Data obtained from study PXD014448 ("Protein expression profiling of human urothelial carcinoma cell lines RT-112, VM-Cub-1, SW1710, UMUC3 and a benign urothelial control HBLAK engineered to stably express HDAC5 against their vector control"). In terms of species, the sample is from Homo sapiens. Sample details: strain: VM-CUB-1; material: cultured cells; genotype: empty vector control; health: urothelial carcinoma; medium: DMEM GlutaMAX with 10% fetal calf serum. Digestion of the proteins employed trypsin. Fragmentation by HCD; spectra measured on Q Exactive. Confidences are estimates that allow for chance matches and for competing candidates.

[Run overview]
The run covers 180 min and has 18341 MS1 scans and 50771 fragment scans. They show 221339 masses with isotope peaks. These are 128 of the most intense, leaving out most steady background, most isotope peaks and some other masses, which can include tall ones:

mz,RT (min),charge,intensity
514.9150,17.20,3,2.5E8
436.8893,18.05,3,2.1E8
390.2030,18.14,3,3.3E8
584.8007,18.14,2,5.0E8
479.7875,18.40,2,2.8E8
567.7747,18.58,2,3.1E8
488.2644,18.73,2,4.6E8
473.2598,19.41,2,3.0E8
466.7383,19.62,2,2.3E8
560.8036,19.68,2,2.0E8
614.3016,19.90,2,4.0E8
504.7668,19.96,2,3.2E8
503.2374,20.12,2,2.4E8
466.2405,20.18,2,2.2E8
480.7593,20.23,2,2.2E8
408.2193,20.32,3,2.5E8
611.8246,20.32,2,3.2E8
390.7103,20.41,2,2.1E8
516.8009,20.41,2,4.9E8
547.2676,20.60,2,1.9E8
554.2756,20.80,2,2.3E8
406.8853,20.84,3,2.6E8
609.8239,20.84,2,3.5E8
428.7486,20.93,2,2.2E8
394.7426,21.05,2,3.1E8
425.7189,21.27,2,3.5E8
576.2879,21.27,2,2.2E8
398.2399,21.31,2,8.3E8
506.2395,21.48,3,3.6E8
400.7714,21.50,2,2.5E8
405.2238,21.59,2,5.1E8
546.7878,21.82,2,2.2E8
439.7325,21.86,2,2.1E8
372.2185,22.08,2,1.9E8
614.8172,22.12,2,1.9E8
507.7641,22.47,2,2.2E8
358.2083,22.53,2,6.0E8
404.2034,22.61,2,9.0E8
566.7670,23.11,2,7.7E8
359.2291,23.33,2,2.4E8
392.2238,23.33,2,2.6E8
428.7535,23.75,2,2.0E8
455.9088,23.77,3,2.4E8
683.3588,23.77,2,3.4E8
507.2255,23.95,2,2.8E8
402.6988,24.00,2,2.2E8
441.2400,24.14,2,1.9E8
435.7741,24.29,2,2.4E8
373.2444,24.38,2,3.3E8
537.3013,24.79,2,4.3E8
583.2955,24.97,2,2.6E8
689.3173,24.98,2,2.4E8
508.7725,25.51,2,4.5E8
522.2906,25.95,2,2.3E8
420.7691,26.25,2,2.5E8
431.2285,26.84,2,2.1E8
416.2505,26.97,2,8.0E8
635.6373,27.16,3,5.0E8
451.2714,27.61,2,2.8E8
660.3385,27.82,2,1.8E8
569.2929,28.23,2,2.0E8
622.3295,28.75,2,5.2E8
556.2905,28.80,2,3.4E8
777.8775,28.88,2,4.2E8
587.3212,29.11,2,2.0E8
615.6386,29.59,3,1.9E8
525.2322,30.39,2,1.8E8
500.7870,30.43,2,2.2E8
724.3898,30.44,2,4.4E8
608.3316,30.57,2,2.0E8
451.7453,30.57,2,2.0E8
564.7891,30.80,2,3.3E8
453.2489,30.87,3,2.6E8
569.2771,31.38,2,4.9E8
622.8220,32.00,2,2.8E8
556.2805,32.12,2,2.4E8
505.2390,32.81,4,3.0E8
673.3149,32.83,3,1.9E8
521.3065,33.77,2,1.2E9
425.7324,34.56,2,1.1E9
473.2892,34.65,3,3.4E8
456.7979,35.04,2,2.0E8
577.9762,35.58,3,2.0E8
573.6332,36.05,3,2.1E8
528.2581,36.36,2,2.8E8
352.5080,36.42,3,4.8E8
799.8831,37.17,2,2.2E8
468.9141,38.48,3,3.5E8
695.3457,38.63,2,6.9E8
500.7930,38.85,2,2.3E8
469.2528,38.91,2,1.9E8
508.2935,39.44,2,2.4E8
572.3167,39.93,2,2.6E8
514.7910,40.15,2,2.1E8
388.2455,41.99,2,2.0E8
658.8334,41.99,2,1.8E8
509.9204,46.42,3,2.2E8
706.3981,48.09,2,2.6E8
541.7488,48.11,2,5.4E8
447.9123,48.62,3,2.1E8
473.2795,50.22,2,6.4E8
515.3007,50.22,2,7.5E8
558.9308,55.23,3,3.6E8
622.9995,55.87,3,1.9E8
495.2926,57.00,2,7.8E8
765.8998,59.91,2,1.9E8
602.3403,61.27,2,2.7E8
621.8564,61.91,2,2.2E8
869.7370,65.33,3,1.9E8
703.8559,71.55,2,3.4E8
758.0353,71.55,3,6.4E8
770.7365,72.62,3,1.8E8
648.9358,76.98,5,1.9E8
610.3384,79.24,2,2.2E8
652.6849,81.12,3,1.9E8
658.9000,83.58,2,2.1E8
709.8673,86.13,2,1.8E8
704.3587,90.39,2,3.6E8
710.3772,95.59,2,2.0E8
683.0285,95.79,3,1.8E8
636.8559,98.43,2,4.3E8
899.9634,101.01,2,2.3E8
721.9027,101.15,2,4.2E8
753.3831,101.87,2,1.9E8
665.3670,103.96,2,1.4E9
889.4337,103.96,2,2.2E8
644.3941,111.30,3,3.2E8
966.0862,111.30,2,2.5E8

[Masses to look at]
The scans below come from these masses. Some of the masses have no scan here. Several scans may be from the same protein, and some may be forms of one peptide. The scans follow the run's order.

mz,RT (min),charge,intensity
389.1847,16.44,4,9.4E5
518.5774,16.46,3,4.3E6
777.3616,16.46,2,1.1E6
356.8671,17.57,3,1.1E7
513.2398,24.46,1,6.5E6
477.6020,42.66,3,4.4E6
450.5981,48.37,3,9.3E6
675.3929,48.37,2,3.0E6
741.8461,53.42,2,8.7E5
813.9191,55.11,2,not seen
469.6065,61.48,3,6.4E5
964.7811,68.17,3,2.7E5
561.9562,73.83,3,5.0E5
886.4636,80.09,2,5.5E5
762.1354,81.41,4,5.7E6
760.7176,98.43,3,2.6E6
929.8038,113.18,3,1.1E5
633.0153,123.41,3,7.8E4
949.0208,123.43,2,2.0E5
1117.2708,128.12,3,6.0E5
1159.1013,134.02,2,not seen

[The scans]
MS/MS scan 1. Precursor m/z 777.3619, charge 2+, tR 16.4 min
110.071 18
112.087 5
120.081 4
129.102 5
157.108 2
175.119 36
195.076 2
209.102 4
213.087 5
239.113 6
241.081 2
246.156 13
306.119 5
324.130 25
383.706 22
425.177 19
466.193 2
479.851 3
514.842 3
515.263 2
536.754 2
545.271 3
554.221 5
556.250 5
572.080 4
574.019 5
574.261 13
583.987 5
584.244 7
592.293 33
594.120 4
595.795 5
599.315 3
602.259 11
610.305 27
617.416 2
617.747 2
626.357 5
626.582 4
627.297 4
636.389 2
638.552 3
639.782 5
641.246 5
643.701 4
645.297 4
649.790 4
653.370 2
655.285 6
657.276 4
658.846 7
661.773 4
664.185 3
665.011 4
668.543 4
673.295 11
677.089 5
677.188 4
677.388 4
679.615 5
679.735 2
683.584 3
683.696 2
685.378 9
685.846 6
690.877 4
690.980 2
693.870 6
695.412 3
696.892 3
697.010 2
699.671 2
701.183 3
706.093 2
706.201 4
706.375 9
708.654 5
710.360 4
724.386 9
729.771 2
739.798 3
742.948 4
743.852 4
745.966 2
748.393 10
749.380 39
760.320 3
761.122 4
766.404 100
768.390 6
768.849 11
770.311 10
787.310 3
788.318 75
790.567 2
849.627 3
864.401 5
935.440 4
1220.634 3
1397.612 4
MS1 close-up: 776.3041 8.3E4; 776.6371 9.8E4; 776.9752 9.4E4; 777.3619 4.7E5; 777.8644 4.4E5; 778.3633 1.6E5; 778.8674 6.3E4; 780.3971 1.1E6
Proposed sequence: FSETHADPHNSRR, 99%
Source protein: Stearoyl-CoA desaturase (SCD, O00767)
Fragment annotation: 110.071 is imm(H), 112.087 is imm(R-NH3), 120.081 is imm(F), 157.108 is y1-H2O, 175.119 is y1, 209.102 is HA internal, 213.087 is DP internal, 239.113 is TH internal, 324.130 is HAD internal, 383.706 is y6++, 425.177 is THAD internal, 515.263 is y4-NH3, 536.754 is y9-NH3++, 545.271 is y9++, 574.261 is a5, 584.244 is b5-H2O, 592.293 is PHNSR internal, 595.795 is y10++, 602.259 is b5, 645.297 is a6, 655.285 is b6-H2O, 673.295 is b6, 748.393 is y6-H2O, 749.380 is y6-NH3, 766.404 is y6, 768.849 is prec-NH3++, 770.311 is b7-H2O, 788.318 is b7, 864.401 is y7-NH3, 935.440 is y8-NH3

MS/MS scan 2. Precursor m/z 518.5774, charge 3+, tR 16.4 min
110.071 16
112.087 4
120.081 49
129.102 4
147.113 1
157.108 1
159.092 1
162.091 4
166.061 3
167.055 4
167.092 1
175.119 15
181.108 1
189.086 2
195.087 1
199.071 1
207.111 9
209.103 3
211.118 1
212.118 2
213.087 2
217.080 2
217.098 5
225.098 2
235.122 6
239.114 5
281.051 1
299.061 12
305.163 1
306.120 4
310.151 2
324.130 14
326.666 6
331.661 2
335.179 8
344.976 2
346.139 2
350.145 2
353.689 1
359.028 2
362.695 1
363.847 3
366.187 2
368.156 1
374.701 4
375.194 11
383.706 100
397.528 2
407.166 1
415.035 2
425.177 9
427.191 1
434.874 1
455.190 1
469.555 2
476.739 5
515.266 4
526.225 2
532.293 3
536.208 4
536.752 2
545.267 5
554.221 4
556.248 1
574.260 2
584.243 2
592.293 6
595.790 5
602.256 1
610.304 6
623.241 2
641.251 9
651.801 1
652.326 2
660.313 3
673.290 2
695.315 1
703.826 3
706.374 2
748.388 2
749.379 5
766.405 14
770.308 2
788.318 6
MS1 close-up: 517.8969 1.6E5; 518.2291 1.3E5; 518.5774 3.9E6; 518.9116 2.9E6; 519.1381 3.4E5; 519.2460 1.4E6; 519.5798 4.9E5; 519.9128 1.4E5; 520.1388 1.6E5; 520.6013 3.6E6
The same neutral mass as scan 1, at another charge and at about the same time. The peaks in common include that scan's b5, b6, b7, y1, y6, y6++, y9++ and y10++.
Proposed sequence: FSETHADPHNSRR, 99%
Source protein: Stearoyl-CoA desaturase (SCD, O00767)
Fragment annotation: 110.071 is imm(H), 112.087 is imm(R-NH3), 120.081 is imm(F), 157.108 is y1-H2O, 175.119 is y1, 181.108 is HA-CO internal, 189.086 is SE-CO internal, 199.071 is SE-H2O internal, 207.111 is a2, 209.103 is HA internal, 211.118 is TH-CO internal, 213.087 is DP internal, 217.080 is SE internal, 217.098 is b2-H2O, 239.114 is TH internal, 310.151 is THA internal, 324.130 is HAD internal, 326.666 is y5-NH3++, 335.179 is y5++, 346.139 is b3-H2O, 350.145 is DPH internal, 368.156 is ETH internal, 374.701 is y6-H2O++, 375.194 is y6-NH3++, 383.706 is y6++, 397.528 is y10+++, 425.177 is THAD internal, 455.190 is SETH internal, 469.555 is y12+++, 476.739 is y8++, 515.266 is y4-NH3, 532.293 is y4, 536.752 is y9-NH3++, 545.267 is y9++, 574.260 is a5, 584.243 is b5-H2O, 592.293 is PHNSR internal, 595.790 is y10++, 602.256 is b5, 651.801 is y11-NH3++, 652.326 is y5-NH3, 660.313 is y11++, 673.290 is b6, 695.315 is y12-NH3++, 703.826 is y12++, 748.388 is y6-H2O, 749.379 is y6-NH3, 766.405 is y6, 770.308 is b7-H2O, 788.318 is b7

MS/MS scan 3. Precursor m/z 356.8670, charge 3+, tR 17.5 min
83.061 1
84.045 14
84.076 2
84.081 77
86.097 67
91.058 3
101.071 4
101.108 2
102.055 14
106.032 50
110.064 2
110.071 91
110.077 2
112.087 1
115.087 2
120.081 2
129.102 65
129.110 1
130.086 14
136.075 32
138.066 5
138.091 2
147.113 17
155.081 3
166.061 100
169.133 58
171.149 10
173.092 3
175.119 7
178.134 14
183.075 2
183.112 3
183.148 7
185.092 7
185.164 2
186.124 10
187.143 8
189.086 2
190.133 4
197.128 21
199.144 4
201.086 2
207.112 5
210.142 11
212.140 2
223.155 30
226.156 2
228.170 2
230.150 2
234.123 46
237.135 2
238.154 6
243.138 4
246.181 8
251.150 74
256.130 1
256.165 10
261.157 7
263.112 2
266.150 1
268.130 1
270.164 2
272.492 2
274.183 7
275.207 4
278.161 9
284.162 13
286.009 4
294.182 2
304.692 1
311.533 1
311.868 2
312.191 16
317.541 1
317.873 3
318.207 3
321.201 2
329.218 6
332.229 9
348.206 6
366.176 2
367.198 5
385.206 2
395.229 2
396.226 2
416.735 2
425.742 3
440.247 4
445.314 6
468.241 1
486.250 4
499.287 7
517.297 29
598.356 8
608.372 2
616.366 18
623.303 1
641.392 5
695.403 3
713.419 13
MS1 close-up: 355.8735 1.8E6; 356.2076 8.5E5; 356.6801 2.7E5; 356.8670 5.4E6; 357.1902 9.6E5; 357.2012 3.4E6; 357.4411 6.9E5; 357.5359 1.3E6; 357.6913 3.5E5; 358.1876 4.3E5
Proposed sequence: KKTYQC(cam)IK, 30%
Source protein: Zinc finger protein 423 (ZNF423, Q2M1K9) (or a close relative), if the peptide is right
Fragment annotation: 84.045 is imm(Q-NH3), 84.081 is imm(K-NH3), 86.097 is imm(L/I), 101.071 is imm(Q), 101.108 is a1, 129.102 is b2++, 130.086 is y1-NH3, 136.075 is imm(Y), 147.113 is y1, 261.157 is b4++

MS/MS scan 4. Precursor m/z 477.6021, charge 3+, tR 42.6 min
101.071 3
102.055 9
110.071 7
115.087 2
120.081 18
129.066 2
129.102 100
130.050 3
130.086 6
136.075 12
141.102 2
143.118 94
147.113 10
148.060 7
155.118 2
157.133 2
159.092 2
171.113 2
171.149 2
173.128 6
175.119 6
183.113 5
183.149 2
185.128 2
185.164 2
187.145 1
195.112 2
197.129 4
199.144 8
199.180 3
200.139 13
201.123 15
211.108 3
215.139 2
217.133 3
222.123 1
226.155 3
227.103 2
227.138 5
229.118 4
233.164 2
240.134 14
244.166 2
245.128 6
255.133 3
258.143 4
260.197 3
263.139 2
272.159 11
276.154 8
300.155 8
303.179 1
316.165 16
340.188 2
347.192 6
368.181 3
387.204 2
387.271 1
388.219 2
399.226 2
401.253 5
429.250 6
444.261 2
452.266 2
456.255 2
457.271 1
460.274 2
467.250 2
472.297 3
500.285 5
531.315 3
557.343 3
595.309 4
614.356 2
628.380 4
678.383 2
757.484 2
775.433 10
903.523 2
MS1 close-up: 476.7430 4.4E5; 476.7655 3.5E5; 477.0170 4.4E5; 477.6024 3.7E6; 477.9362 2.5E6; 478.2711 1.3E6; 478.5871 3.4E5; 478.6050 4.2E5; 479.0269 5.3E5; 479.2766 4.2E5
Proposed sequence: (cam)-IEVEKPFAIAKE, 75%
Source protein: Peptidyl-prolyl cis-trans isomerase B (PPIB, P23284), if the peptide is right
Fragment annotation: 102.055 is imm(E), 120.081 is imm(F), 130.050 is y1-H2O, 143.118 is a1, 148.060 is y1, 171.113 is b1, 258.143 is y2-H2O, 272.159 is a2, 276.154 is y2, 300.155 is b2, 316.165 is PFA internal, 347.192 is y3, 388.219 is y7++, 399.226 is b3, 429.250 is PFAI internal, 444.261 is KPFA internal, 452.266 is y8++, 460.274 is y4, 500.285 is PFAIA internal, 531.315 is y5, 628.380 is PFAIAK internal, 678.383 is y6, 775.433 is y7, 903.523 is y8

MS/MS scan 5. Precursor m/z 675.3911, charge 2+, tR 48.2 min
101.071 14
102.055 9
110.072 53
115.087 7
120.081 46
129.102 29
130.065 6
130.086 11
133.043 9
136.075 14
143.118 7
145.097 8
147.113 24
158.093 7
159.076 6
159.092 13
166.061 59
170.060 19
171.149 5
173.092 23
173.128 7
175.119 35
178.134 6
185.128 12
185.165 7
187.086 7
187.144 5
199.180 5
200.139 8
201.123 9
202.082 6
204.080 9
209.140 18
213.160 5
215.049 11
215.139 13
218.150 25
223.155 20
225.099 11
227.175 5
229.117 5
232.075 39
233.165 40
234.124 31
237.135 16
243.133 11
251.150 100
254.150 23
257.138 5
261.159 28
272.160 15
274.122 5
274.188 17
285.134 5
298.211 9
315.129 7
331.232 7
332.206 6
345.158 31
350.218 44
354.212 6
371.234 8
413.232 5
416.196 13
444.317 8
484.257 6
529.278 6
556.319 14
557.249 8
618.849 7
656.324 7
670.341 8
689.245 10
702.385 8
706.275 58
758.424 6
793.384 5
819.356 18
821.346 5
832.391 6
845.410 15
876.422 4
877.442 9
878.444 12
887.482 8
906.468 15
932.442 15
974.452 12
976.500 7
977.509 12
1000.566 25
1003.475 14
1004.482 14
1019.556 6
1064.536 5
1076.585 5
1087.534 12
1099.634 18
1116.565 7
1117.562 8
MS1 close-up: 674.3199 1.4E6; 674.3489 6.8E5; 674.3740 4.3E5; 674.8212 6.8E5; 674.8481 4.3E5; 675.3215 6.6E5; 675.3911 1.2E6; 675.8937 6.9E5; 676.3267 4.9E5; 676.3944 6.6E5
Proposed sequence: IHVLEAQDLIAK, 99%
Source protein: Extended synaptotagmin-1 (ESYT1, Q9BSJ8)
Fragment annotation: 101.071 is imm(Q), 102.055 is imm(E), 110.072 is imm(H), 129.102 is y1-H2O, 130.086 is y1-NH3, 147.113 is y1, 200.139 is y2-H2O, 201.123 is y2-NH3, 218.150 is y2, 223.155 is a2, 251.150 is b2, 298.211 is LIA internal, 315.129 is AQD internal, 331.232 is y3, 332.206 is b3-H2O, 350.218 is b3, 444.317 is y4, 618.849 is y11++, 887.482 is y8, 906.468 is b8, 1000.566 is y9, 1019.556 is b9, 1099.634 is y10
Probable co-eluting peptide: AC(cam)LALLPC(cam)C(cam)NR, charge 2, m/z 674.32; its peaks: 175.119 is y1, 232.075 is b2, 345.158 is b3, 416.196 is b4, 529.278 is b5, 706.275 is y5, 819.356 is y6, 932.442 is y7, 1003.475 is y8, 1116.565 is y9

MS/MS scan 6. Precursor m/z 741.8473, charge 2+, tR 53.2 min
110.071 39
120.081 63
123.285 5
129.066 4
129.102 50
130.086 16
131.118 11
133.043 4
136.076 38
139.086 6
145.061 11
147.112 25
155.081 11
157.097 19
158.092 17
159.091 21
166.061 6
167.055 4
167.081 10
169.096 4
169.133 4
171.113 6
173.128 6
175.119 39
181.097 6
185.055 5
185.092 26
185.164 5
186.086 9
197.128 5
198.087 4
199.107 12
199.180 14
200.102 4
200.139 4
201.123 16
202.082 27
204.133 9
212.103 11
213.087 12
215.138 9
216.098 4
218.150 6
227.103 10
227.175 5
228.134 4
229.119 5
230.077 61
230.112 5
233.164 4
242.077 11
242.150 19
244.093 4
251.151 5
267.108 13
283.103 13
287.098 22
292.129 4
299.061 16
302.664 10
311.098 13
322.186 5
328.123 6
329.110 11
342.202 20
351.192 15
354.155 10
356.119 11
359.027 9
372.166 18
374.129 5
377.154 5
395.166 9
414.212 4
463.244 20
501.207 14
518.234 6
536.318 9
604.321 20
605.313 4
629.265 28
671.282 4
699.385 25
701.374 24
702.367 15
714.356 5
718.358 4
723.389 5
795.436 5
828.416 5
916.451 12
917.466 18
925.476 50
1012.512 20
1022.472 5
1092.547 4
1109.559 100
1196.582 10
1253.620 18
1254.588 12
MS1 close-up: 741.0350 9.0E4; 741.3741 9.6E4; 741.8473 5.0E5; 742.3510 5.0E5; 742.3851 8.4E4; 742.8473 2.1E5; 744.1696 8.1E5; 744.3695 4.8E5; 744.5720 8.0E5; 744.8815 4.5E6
Proposed sequence: (cam)-GDGSPSPEYTLFR, 70%
Source protein: Basal cell adhesion molecule (BCAM, P50895), if the peptide is right
Fragment annotation: 120.081 is imm(F), 136.076 is imm(Y), 158.092 is y1-NH3, 175.119 is y1, 202.082 is a2, 230.077 is b2, 287.098 is b3, 322.186 is y2, 356.119 is b4-H2O, 374.129 is b4, 463.244 is y7++, 536.318 is y4, 699.385 is y5, 828.416 is y6, 925.476 is y7, 1012.512 is y8, 1092.547 is y9-NH3, 1109.559 is y9, 1196.582 is y10, 1253.620 is y11

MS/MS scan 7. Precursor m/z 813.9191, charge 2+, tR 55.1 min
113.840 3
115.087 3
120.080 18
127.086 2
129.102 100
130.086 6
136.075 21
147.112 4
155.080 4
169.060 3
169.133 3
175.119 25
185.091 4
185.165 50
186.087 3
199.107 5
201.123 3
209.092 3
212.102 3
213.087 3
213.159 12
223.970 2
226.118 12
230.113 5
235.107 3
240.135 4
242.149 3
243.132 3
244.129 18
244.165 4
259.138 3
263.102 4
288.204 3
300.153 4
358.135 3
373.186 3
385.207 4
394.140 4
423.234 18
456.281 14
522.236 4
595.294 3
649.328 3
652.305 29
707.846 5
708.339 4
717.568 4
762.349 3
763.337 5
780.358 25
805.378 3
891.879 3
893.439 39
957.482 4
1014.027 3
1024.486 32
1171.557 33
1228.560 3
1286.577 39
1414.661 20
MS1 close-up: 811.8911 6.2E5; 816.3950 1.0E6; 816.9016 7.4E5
Proposed sequence: VIKDFMIQGGDFTR, 99%
Source protein: Peptidyl-prolyl cis-trans isomerase B (PPIB, P23284)
Fragment annotation: 120.080 is imm(F), 175.119 is y1, 185.165 is a2, 186.087 is QG internal, 213.159 is b2, 235.107 is DF-CO internal, 242.149 is IQ internal, 244.129 is KD internal, 259.138 is y2-NH3, 263.102 is DF internal, 358.135 is QGGD internal, 394.140 is DFM internal, 423.234 is y3, 456.281 is b4, 522.236 is KDFM internal, 595.294 is y5, 652.305 is y6, 707.846 is y12++, 762.349 is y7-H2O, 763.337 is y7-NH3, 780.358 is y7, 893.439 is y8, 1024.486 is y9, 1171.557 is y10, 1286.577 is y11, 1414.661 is y12

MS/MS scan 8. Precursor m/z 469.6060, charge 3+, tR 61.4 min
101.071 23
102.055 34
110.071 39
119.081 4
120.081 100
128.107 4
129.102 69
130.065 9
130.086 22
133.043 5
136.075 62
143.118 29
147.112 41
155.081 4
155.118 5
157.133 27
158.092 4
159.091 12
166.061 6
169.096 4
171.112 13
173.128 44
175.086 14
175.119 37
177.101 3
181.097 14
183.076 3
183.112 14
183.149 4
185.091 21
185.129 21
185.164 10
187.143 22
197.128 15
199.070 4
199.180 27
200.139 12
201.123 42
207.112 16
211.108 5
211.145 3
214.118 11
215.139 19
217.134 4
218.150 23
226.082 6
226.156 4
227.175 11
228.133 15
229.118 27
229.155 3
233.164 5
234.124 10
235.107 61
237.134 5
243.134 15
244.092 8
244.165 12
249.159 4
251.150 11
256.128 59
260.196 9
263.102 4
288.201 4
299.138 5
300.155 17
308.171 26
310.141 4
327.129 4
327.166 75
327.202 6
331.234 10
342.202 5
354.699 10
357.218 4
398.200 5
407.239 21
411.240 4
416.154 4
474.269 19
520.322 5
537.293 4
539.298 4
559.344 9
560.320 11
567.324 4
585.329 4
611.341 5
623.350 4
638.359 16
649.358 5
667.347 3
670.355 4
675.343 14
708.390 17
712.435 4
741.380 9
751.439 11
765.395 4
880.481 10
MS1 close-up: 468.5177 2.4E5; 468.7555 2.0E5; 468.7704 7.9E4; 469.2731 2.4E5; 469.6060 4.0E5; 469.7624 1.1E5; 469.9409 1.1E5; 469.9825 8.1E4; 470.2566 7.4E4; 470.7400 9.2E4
Against scan 5, the neutral mass is about 57.03 Da heavier. The peaks in common include that scan's y1, y2 and y3. Shifted by that mass: that scan's b2 to 308.171, b3 to 407.239.
Proposed sequence: (cam)-IHVLEAQDLIAK, 90%
Source protein: Extended synaptotagmin-1 (ESYT1, Q9BSJ8)
Fragment annotation: 101.071 is imm(Q), 102.055 is imm(E), 110.071 is imm(H), 129.102 is y1-H2O, 130.086 is y1-NH3, 143.118 is a1, 147.112 is y1, 171.112 is b1, 200.139 is y2-H2O, 201.123 is y2-NH3, 218.150 is y2, 308.171 is b2, 331.234 is y3, 407.239 is b3, 520.322 is b4, 559.344 is y5, 649.358 is b5

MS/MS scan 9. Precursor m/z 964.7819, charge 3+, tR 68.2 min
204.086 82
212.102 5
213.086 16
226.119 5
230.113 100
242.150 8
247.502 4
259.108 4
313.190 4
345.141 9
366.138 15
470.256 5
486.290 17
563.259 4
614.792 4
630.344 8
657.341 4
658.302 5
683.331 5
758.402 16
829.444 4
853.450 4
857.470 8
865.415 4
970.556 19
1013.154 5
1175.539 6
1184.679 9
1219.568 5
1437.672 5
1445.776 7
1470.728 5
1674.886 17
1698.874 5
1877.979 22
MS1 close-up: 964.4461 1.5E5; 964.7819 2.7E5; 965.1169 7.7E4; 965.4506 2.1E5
Proposed sequence: TQN(HexNAc2Hex5)FTLLVQGSPELK via the M+1 peak, 90%
Source protein: Basal cell adhesion molecule (BCAM, P50895)
Fragment annotation: 204.086 is HexNAc, 212.102 is b2-H2O, 213.086 is b2-NH3, 230.113 is b2, 366.138 is HexHexNAc, 486.290 is y4, 630.344 is y6, 758.402 is y7, 857.470 is y8, 970.556 is y9, 1184.679 is y11, 1674.886 is Y0, 1877.979 is Y1

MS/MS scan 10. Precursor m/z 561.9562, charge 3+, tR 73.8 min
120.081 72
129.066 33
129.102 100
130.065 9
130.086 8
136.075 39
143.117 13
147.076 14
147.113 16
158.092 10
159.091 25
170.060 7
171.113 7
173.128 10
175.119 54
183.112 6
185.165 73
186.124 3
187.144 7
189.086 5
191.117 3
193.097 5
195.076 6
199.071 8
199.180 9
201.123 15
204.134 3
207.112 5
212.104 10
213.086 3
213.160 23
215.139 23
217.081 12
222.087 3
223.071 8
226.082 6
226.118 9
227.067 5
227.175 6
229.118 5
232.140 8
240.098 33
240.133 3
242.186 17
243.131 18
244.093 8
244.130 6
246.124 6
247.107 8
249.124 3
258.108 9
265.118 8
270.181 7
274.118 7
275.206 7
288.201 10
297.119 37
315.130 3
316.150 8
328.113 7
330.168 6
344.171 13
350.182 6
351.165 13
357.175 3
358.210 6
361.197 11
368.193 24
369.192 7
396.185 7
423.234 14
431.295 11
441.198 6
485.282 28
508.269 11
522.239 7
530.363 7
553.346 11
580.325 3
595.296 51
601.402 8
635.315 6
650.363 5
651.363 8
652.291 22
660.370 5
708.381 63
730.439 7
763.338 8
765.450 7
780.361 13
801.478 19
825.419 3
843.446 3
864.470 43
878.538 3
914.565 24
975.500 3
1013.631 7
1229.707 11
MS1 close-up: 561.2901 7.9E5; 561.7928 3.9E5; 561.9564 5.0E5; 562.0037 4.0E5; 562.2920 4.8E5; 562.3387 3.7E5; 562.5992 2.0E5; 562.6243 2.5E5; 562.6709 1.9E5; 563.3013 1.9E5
Proposed sequence: (cam)-VIKDFMIQGGDFTR, 30%
Source protein: Peptidyl-prolyl cis-trans isomerase B (PPIB, P23284), if the peptide is right
Fragment annotation: 120.081 is imm(F), 129.102 is a1, 158.092 is y1-NH3, 175.119 is y1, 242.186 is a2, 270.181 is b2, 423.234 is y3, 508.269 is b8-NH3++, 522.239 is KDFM internal, 660.370 is b5, 763.338 is y7-NH3, 780.361 is y7

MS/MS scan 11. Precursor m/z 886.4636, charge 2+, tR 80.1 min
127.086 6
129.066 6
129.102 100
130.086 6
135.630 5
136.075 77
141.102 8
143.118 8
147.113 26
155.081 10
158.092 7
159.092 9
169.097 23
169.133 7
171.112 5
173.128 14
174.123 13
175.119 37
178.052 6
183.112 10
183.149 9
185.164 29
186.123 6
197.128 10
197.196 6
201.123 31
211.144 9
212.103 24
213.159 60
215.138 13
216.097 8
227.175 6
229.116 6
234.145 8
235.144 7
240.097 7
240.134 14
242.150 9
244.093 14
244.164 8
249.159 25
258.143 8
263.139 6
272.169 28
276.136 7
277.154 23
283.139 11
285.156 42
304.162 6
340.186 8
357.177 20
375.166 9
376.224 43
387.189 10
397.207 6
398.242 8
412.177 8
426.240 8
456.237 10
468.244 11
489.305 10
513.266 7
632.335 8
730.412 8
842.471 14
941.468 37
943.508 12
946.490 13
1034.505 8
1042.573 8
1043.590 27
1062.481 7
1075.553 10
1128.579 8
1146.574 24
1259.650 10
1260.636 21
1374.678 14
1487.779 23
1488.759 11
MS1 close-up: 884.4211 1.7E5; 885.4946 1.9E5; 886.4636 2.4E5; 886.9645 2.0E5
Proposed sequence: (cam)-VQLDLAETDLSQGVAR, 70% or LVYLVENPGGYVAYSK, 10%
More than one sequence is compatible with the scan.
Source protein: Extended synaptotagmin-1 (ESYT1, Q9BSJ8), if the peptide is right
Fragment annotation for the leading candidate: 129.102 is a1, 158.092 is y1-NH3, 175.119 is y1, 285.156 is b2, 357.177 is QLD internal, 398.242 is b3, 513.266 is b4, 730.412 is y7, 946.490 is y9, 1075.553 is y10, 1128.579 is y11-H2O, 1146.574 is y11, 1259.650 is y12, 1374.678 is y13, 1487.779 is y14

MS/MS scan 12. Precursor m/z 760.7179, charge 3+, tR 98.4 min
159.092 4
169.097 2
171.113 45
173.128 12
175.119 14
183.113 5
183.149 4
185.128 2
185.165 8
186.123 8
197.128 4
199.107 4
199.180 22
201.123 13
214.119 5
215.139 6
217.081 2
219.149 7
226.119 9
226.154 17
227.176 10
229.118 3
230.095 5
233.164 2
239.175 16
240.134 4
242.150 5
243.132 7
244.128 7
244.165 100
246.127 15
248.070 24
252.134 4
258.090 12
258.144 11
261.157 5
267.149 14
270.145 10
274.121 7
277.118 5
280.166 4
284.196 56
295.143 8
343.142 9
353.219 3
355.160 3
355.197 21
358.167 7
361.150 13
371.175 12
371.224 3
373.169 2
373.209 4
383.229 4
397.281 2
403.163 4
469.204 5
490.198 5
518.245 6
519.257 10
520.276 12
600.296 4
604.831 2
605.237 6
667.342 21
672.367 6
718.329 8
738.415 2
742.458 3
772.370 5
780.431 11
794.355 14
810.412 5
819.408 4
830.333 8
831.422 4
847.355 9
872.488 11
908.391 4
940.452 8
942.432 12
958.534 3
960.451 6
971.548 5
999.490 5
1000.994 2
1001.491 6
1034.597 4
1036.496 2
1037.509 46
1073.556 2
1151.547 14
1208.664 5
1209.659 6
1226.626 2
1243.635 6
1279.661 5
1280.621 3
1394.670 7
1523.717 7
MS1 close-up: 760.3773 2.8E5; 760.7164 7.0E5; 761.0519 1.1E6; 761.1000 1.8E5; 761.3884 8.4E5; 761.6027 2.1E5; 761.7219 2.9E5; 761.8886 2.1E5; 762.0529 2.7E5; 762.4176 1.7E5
Proposed sequence: GLLLSC(cam)IEDKNPC(cam)IFFEPK, 99%
Source protein: 2-oxoisovalerate dehydrogenase subunit beta, mitochondrial (BCKDHB, P21953)
Fragment annotation: 171.113 is b2, 173.128 is LS-CO internal, 183.113 is LS-H2O internal, 199.180 is LL-CO internal, 201.123 is LS internal, 215.139 is IE-CO internal, 226.154 is y2-H2O, 227.176 is LL internal, 230.095 is PC(cam)-CO internal, 233.164 is IF-CO internal, 243.132 is IE internal, 244.128 is DK internal, 244.165 is y2, 246.127 is C(cam)I-CO internal, 248.070 is SC(cam) internal, 258.090 is PC(cam) internal, 261.157 is IF internal, 267.149 is FF-CO internal, 274.121 is C(cam)I internal, 277.118 is FE internal, 284.196 is b3, 295.143 is FF internal, 355.160 is EDK-H2O internal, 355.197 is y3-H2O, 371.175 is PC(cam)I internal, 373.169 is EDK internal, 373.209 is y3, 397.281 is b4, 403.163 is C(cam)IE internal, 490.198 is SC(cam)IE internal, 518.245 is PC(cam)IF internal, 519.257 is y8++, 520.276 is y4, 667.342 is y5, 780.431 is y6, 794.355 is PC(cam)IFFE internal, 940.452 is y7, 942.432 is y15++, 1001.491 is b9, 1037.509 is y8, 1151.547 is y9, 1226.626 is b11-NH3, 1243.635 is b11, 1279.661 is y10, 1394.670 is y11, 1523.717 is y12

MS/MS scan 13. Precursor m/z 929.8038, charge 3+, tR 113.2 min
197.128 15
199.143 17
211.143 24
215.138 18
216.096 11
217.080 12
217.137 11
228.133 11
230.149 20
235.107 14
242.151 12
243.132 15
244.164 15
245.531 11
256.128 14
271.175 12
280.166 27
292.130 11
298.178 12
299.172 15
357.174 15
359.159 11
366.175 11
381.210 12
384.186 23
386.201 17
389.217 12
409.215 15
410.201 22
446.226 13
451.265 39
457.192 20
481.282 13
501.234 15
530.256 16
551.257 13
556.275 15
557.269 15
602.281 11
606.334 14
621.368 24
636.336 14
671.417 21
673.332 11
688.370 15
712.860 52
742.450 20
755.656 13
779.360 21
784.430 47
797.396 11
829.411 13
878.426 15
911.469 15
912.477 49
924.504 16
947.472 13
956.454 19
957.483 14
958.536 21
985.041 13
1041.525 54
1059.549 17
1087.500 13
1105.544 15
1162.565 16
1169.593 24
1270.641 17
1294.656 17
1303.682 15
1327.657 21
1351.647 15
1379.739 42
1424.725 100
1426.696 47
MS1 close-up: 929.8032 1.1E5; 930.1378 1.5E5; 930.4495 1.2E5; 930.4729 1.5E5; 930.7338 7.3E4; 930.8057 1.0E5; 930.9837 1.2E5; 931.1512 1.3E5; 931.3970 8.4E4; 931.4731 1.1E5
Proposed sequence: EGLQFIQSPLSYPGTQEQYAVYLR, 90%
Source protein: Zinc finger CCCH domain-containing protein 7A (ZC3H7A, Q8IWR0)
Fragment annotation: 256.128 is PGT internal, 271.175 is y2-NH3, 280.166 is SPL-H2O internal, 298.178 is SPL internal, 299.172 is GLQ internal, 384.186 is PGTQ internal, 389.217 is LQF internal, 410.201 is b4-H2O, 451.265 is y3, 557.269 is b5-H2O, 621.368 is y5, 688.370 is b6, 712.860 is y12++, 784.430 is y6, 829.411 is y14-NH3++, 912.477 is y7, 1041.525 is y8, 1169.593 is y9, 1270.641 is y10, 1327.657 is y11, 1424.725 is y12

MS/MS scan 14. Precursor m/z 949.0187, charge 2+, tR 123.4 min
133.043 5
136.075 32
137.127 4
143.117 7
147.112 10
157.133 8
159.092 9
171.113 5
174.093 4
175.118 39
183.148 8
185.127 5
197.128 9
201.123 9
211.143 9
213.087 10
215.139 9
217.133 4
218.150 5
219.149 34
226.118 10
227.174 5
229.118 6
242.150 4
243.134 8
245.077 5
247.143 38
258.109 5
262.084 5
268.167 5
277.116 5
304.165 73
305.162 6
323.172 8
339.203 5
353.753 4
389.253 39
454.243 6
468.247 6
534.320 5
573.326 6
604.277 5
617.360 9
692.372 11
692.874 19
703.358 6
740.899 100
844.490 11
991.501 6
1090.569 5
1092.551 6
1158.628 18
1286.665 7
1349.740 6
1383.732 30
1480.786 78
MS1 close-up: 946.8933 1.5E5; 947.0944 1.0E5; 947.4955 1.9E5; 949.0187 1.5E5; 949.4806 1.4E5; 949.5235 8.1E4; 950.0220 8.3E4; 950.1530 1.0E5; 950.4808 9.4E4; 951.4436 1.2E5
Proposed sequence: FVGLPPQWQNILDTLR, 99%
Source protein: Serine/threonine-protein kinase PAK 6 (PAK6, Q9NQU5)
Fragment annotation: 143.117 is GL-CO internal, 159.092 is imm(W), 171.113 is GL internal, 175.118 is y1, 183.148 is LP-CO internal, 197.128 is TL-H2O internal, 201.123 is LD-CO internal, 211.143 is LP internal, 215.139 is TL internal, 219.149 is a2, 226.118 is PQ internal, 227.174 is IL internal, 229.118 is LD internal, 247.143 is b2, 268.167 is GLP internal, 304.165 is b3, 323.172 is PPQ internal, 389.253 is y3, 617.360 is y5, 692.372 is y11++, 740.899 is y12++, 844.490 is y7, 1158.628 is y9, 1383.732 is y11, 1480.786 is y12

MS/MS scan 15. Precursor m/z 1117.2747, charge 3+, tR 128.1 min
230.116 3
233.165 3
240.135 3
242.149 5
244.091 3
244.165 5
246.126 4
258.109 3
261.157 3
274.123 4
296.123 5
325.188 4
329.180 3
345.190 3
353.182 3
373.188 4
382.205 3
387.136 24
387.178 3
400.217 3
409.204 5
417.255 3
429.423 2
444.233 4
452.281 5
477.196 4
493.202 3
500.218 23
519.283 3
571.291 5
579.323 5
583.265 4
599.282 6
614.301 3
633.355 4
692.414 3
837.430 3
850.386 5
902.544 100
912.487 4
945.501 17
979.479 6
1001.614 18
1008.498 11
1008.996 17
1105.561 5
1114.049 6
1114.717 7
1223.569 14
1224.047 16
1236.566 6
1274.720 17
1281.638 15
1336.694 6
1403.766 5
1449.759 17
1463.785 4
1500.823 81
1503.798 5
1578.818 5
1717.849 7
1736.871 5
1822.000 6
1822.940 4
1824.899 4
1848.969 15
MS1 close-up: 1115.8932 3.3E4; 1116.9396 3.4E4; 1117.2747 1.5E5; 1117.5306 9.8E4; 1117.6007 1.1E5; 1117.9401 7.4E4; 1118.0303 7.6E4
Proposed sequence: ATAQELLDHPFLLQTGLPEC(cam)LVPLIQLYR via the M+1 peak, 80% or ATAQELLDHPFLLQ(deam)TGLPEC(cam)LVPLIQLYR, 5%
A deamidated peptide is hard to tell from a heavier isotope of the unmodified one.
Source protein: Serine/threonine-protein kinase PAK 6 (PAK6, Q9NQU5)
Fragment annotation for the leading candidate: 233.165 is FL-CO internal, 242.149 is LQ internal, 246.126 is C(cam)L-CO internal, 258.109 is QE internal, 261.157 is FL internal, 274.123 is C(cam)L internal, 373.188 is C(cam)LV internal, 387.136 is PEC(cam) internal, 400.217 is LQTG internal, 500.218 is LPEC(cam) internal, 579.323 is y4, 599.282 is PEC(cam)LV internal, 692.414 is y5, 902.544 is y7, 979.479 is b9, 1001.614 is y8, 1114.717 is y9, 1274.720 is y10, 1336.694 is b12, 1403.766 is y11, 1449.759 is b13, 1500.823 is y12, 1578.818 is b28-H2O++, 1848.969 is b17

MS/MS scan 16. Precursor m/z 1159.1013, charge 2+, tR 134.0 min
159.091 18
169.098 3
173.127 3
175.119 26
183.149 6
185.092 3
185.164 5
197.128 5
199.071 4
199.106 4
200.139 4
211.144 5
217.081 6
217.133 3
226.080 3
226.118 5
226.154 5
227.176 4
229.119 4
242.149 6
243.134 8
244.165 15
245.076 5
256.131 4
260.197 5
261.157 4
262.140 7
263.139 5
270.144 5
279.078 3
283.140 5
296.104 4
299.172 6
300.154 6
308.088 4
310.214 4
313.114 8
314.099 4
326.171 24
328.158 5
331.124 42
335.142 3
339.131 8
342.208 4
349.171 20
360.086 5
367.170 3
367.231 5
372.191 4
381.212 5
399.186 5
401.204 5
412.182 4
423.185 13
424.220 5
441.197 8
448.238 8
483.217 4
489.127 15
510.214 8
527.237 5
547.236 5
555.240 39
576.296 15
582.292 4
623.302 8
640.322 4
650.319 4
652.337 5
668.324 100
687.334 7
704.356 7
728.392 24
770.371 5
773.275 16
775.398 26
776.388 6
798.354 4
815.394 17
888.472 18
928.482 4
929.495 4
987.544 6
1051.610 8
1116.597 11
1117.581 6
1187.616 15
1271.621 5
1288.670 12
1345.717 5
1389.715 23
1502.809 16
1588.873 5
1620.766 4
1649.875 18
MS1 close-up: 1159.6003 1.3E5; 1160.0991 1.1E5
Proposed sequence: (pyro)-QITDNIFLTTAEVIAQQVSDK, 99%
Source protein: NADP-dependent malic enzyme (ME1, P48163)
Fragment annotation: 197.128 is a2, 199.071 is TD-H2O internal, 217.081 is TD internal, 229.119 is EV internal, 261.157 is IF internal, 262.140 is y2, 300.154 is AEV internal, 313.114 is TDN-H2O internal, 326.171 is b3, 331.124 is TDN internal, 349.171 is y3, 401.204 is TAEV internal, 423.185 is b4-H2O, 441.197 is b4, 448.238 is y4, 555.240 is b5, 576.296 is y5, 650.319 is b6-H2O, 668.324 is b6, 687.334 is y6-NH3, 704.356 is y6, 775.398 is y7, 798.354 is b7-NH3, 815.394 is b7, 888.472 is y8, 928.482 is b8, 987.544 is y9, 1116.597 is y10, 1187.616 is y11, 1288.670 is y12, 1389.715 is y13, 1502.809 is y14, 1649.875 is y15

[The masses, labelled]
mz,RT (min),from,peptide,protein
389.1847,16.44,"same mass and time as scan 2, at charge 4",FSETHADPHNSRR,SCD
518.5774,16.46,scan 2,FSETHADPHNSRR,SCD
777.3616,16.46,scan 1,FSETHADPHNSRR,SCD
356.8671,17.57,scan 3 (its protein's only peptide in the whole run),KKTYQC(cam)IK (only a guess),"ZNF423 (or a close relative), if the peptide is right (rests on one peptide)"
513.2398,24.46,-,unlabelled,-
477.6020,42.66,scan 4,(cam)-IEVEKPFAIAKE (uncertain),"PPIB, if the peptide is right"
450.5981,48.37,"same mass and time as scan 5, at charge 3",IHVLEAQDLIAK,ESYT1
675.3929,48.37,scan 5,IHVLEAQDLIAK,ESYT1
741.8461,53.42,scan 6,(cam)-GDGSPSPEYTLFR (uncertain),"BCAM, if the peptide is right"
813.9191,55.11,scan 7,VIKDFMIQGGDFTR,PPIB
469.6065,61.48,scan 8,(cam)-IHVLEAQDLIAK,ESYT1
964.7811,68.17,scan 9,TQN(HexNAc2Hex5)FTLLVQGSPELK via the M+1 peak,BCAM
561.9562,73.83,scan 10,(cam)-VIKDFMIQGGDFTR (only a guess),"PPIB, if the peptide is right"
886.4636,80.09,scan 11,(cam)-VQLDLAETDLSQGVAR (uncertain),"ESYT1, if the peptide is right"
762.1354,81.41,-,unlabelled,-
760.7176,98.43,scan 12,GLLLSC(cam)IEDKNPC(cam)IFFEPK,BCKDHB
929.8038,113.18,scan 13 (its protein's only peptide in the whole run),EGLQFIQSPLSYPGTQEQYAVYLR,ZC3H7A (rests on one peptide)
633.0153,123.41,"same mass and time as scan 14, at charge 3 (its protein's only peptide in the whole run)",FVGLPPQWQNILDTLR,PAK6 (rests on one peptide)
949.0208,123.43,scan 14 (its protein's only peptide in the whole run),FVGLPPQWQNILDTLR,PAK6 (rests on one peptide)
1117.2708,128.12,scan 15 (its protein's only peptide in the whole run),ATAQELLDHPFLLQTGLPEC(cam)LVPLIQLYR via the M+1 peak (uncertain),PAK6 (rests on one peptide)
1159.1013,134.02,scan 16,(pyro)-QITDNIFLTTAEVIAQQVSDK,ME1

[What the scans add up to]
- Scans 14 and 15: 2 peptides of Serine/threonine-protein kinase PAK 6 (PAK6, Q9NQU5). These scans cover residues 33-48 and 647-675 of its 681 residues.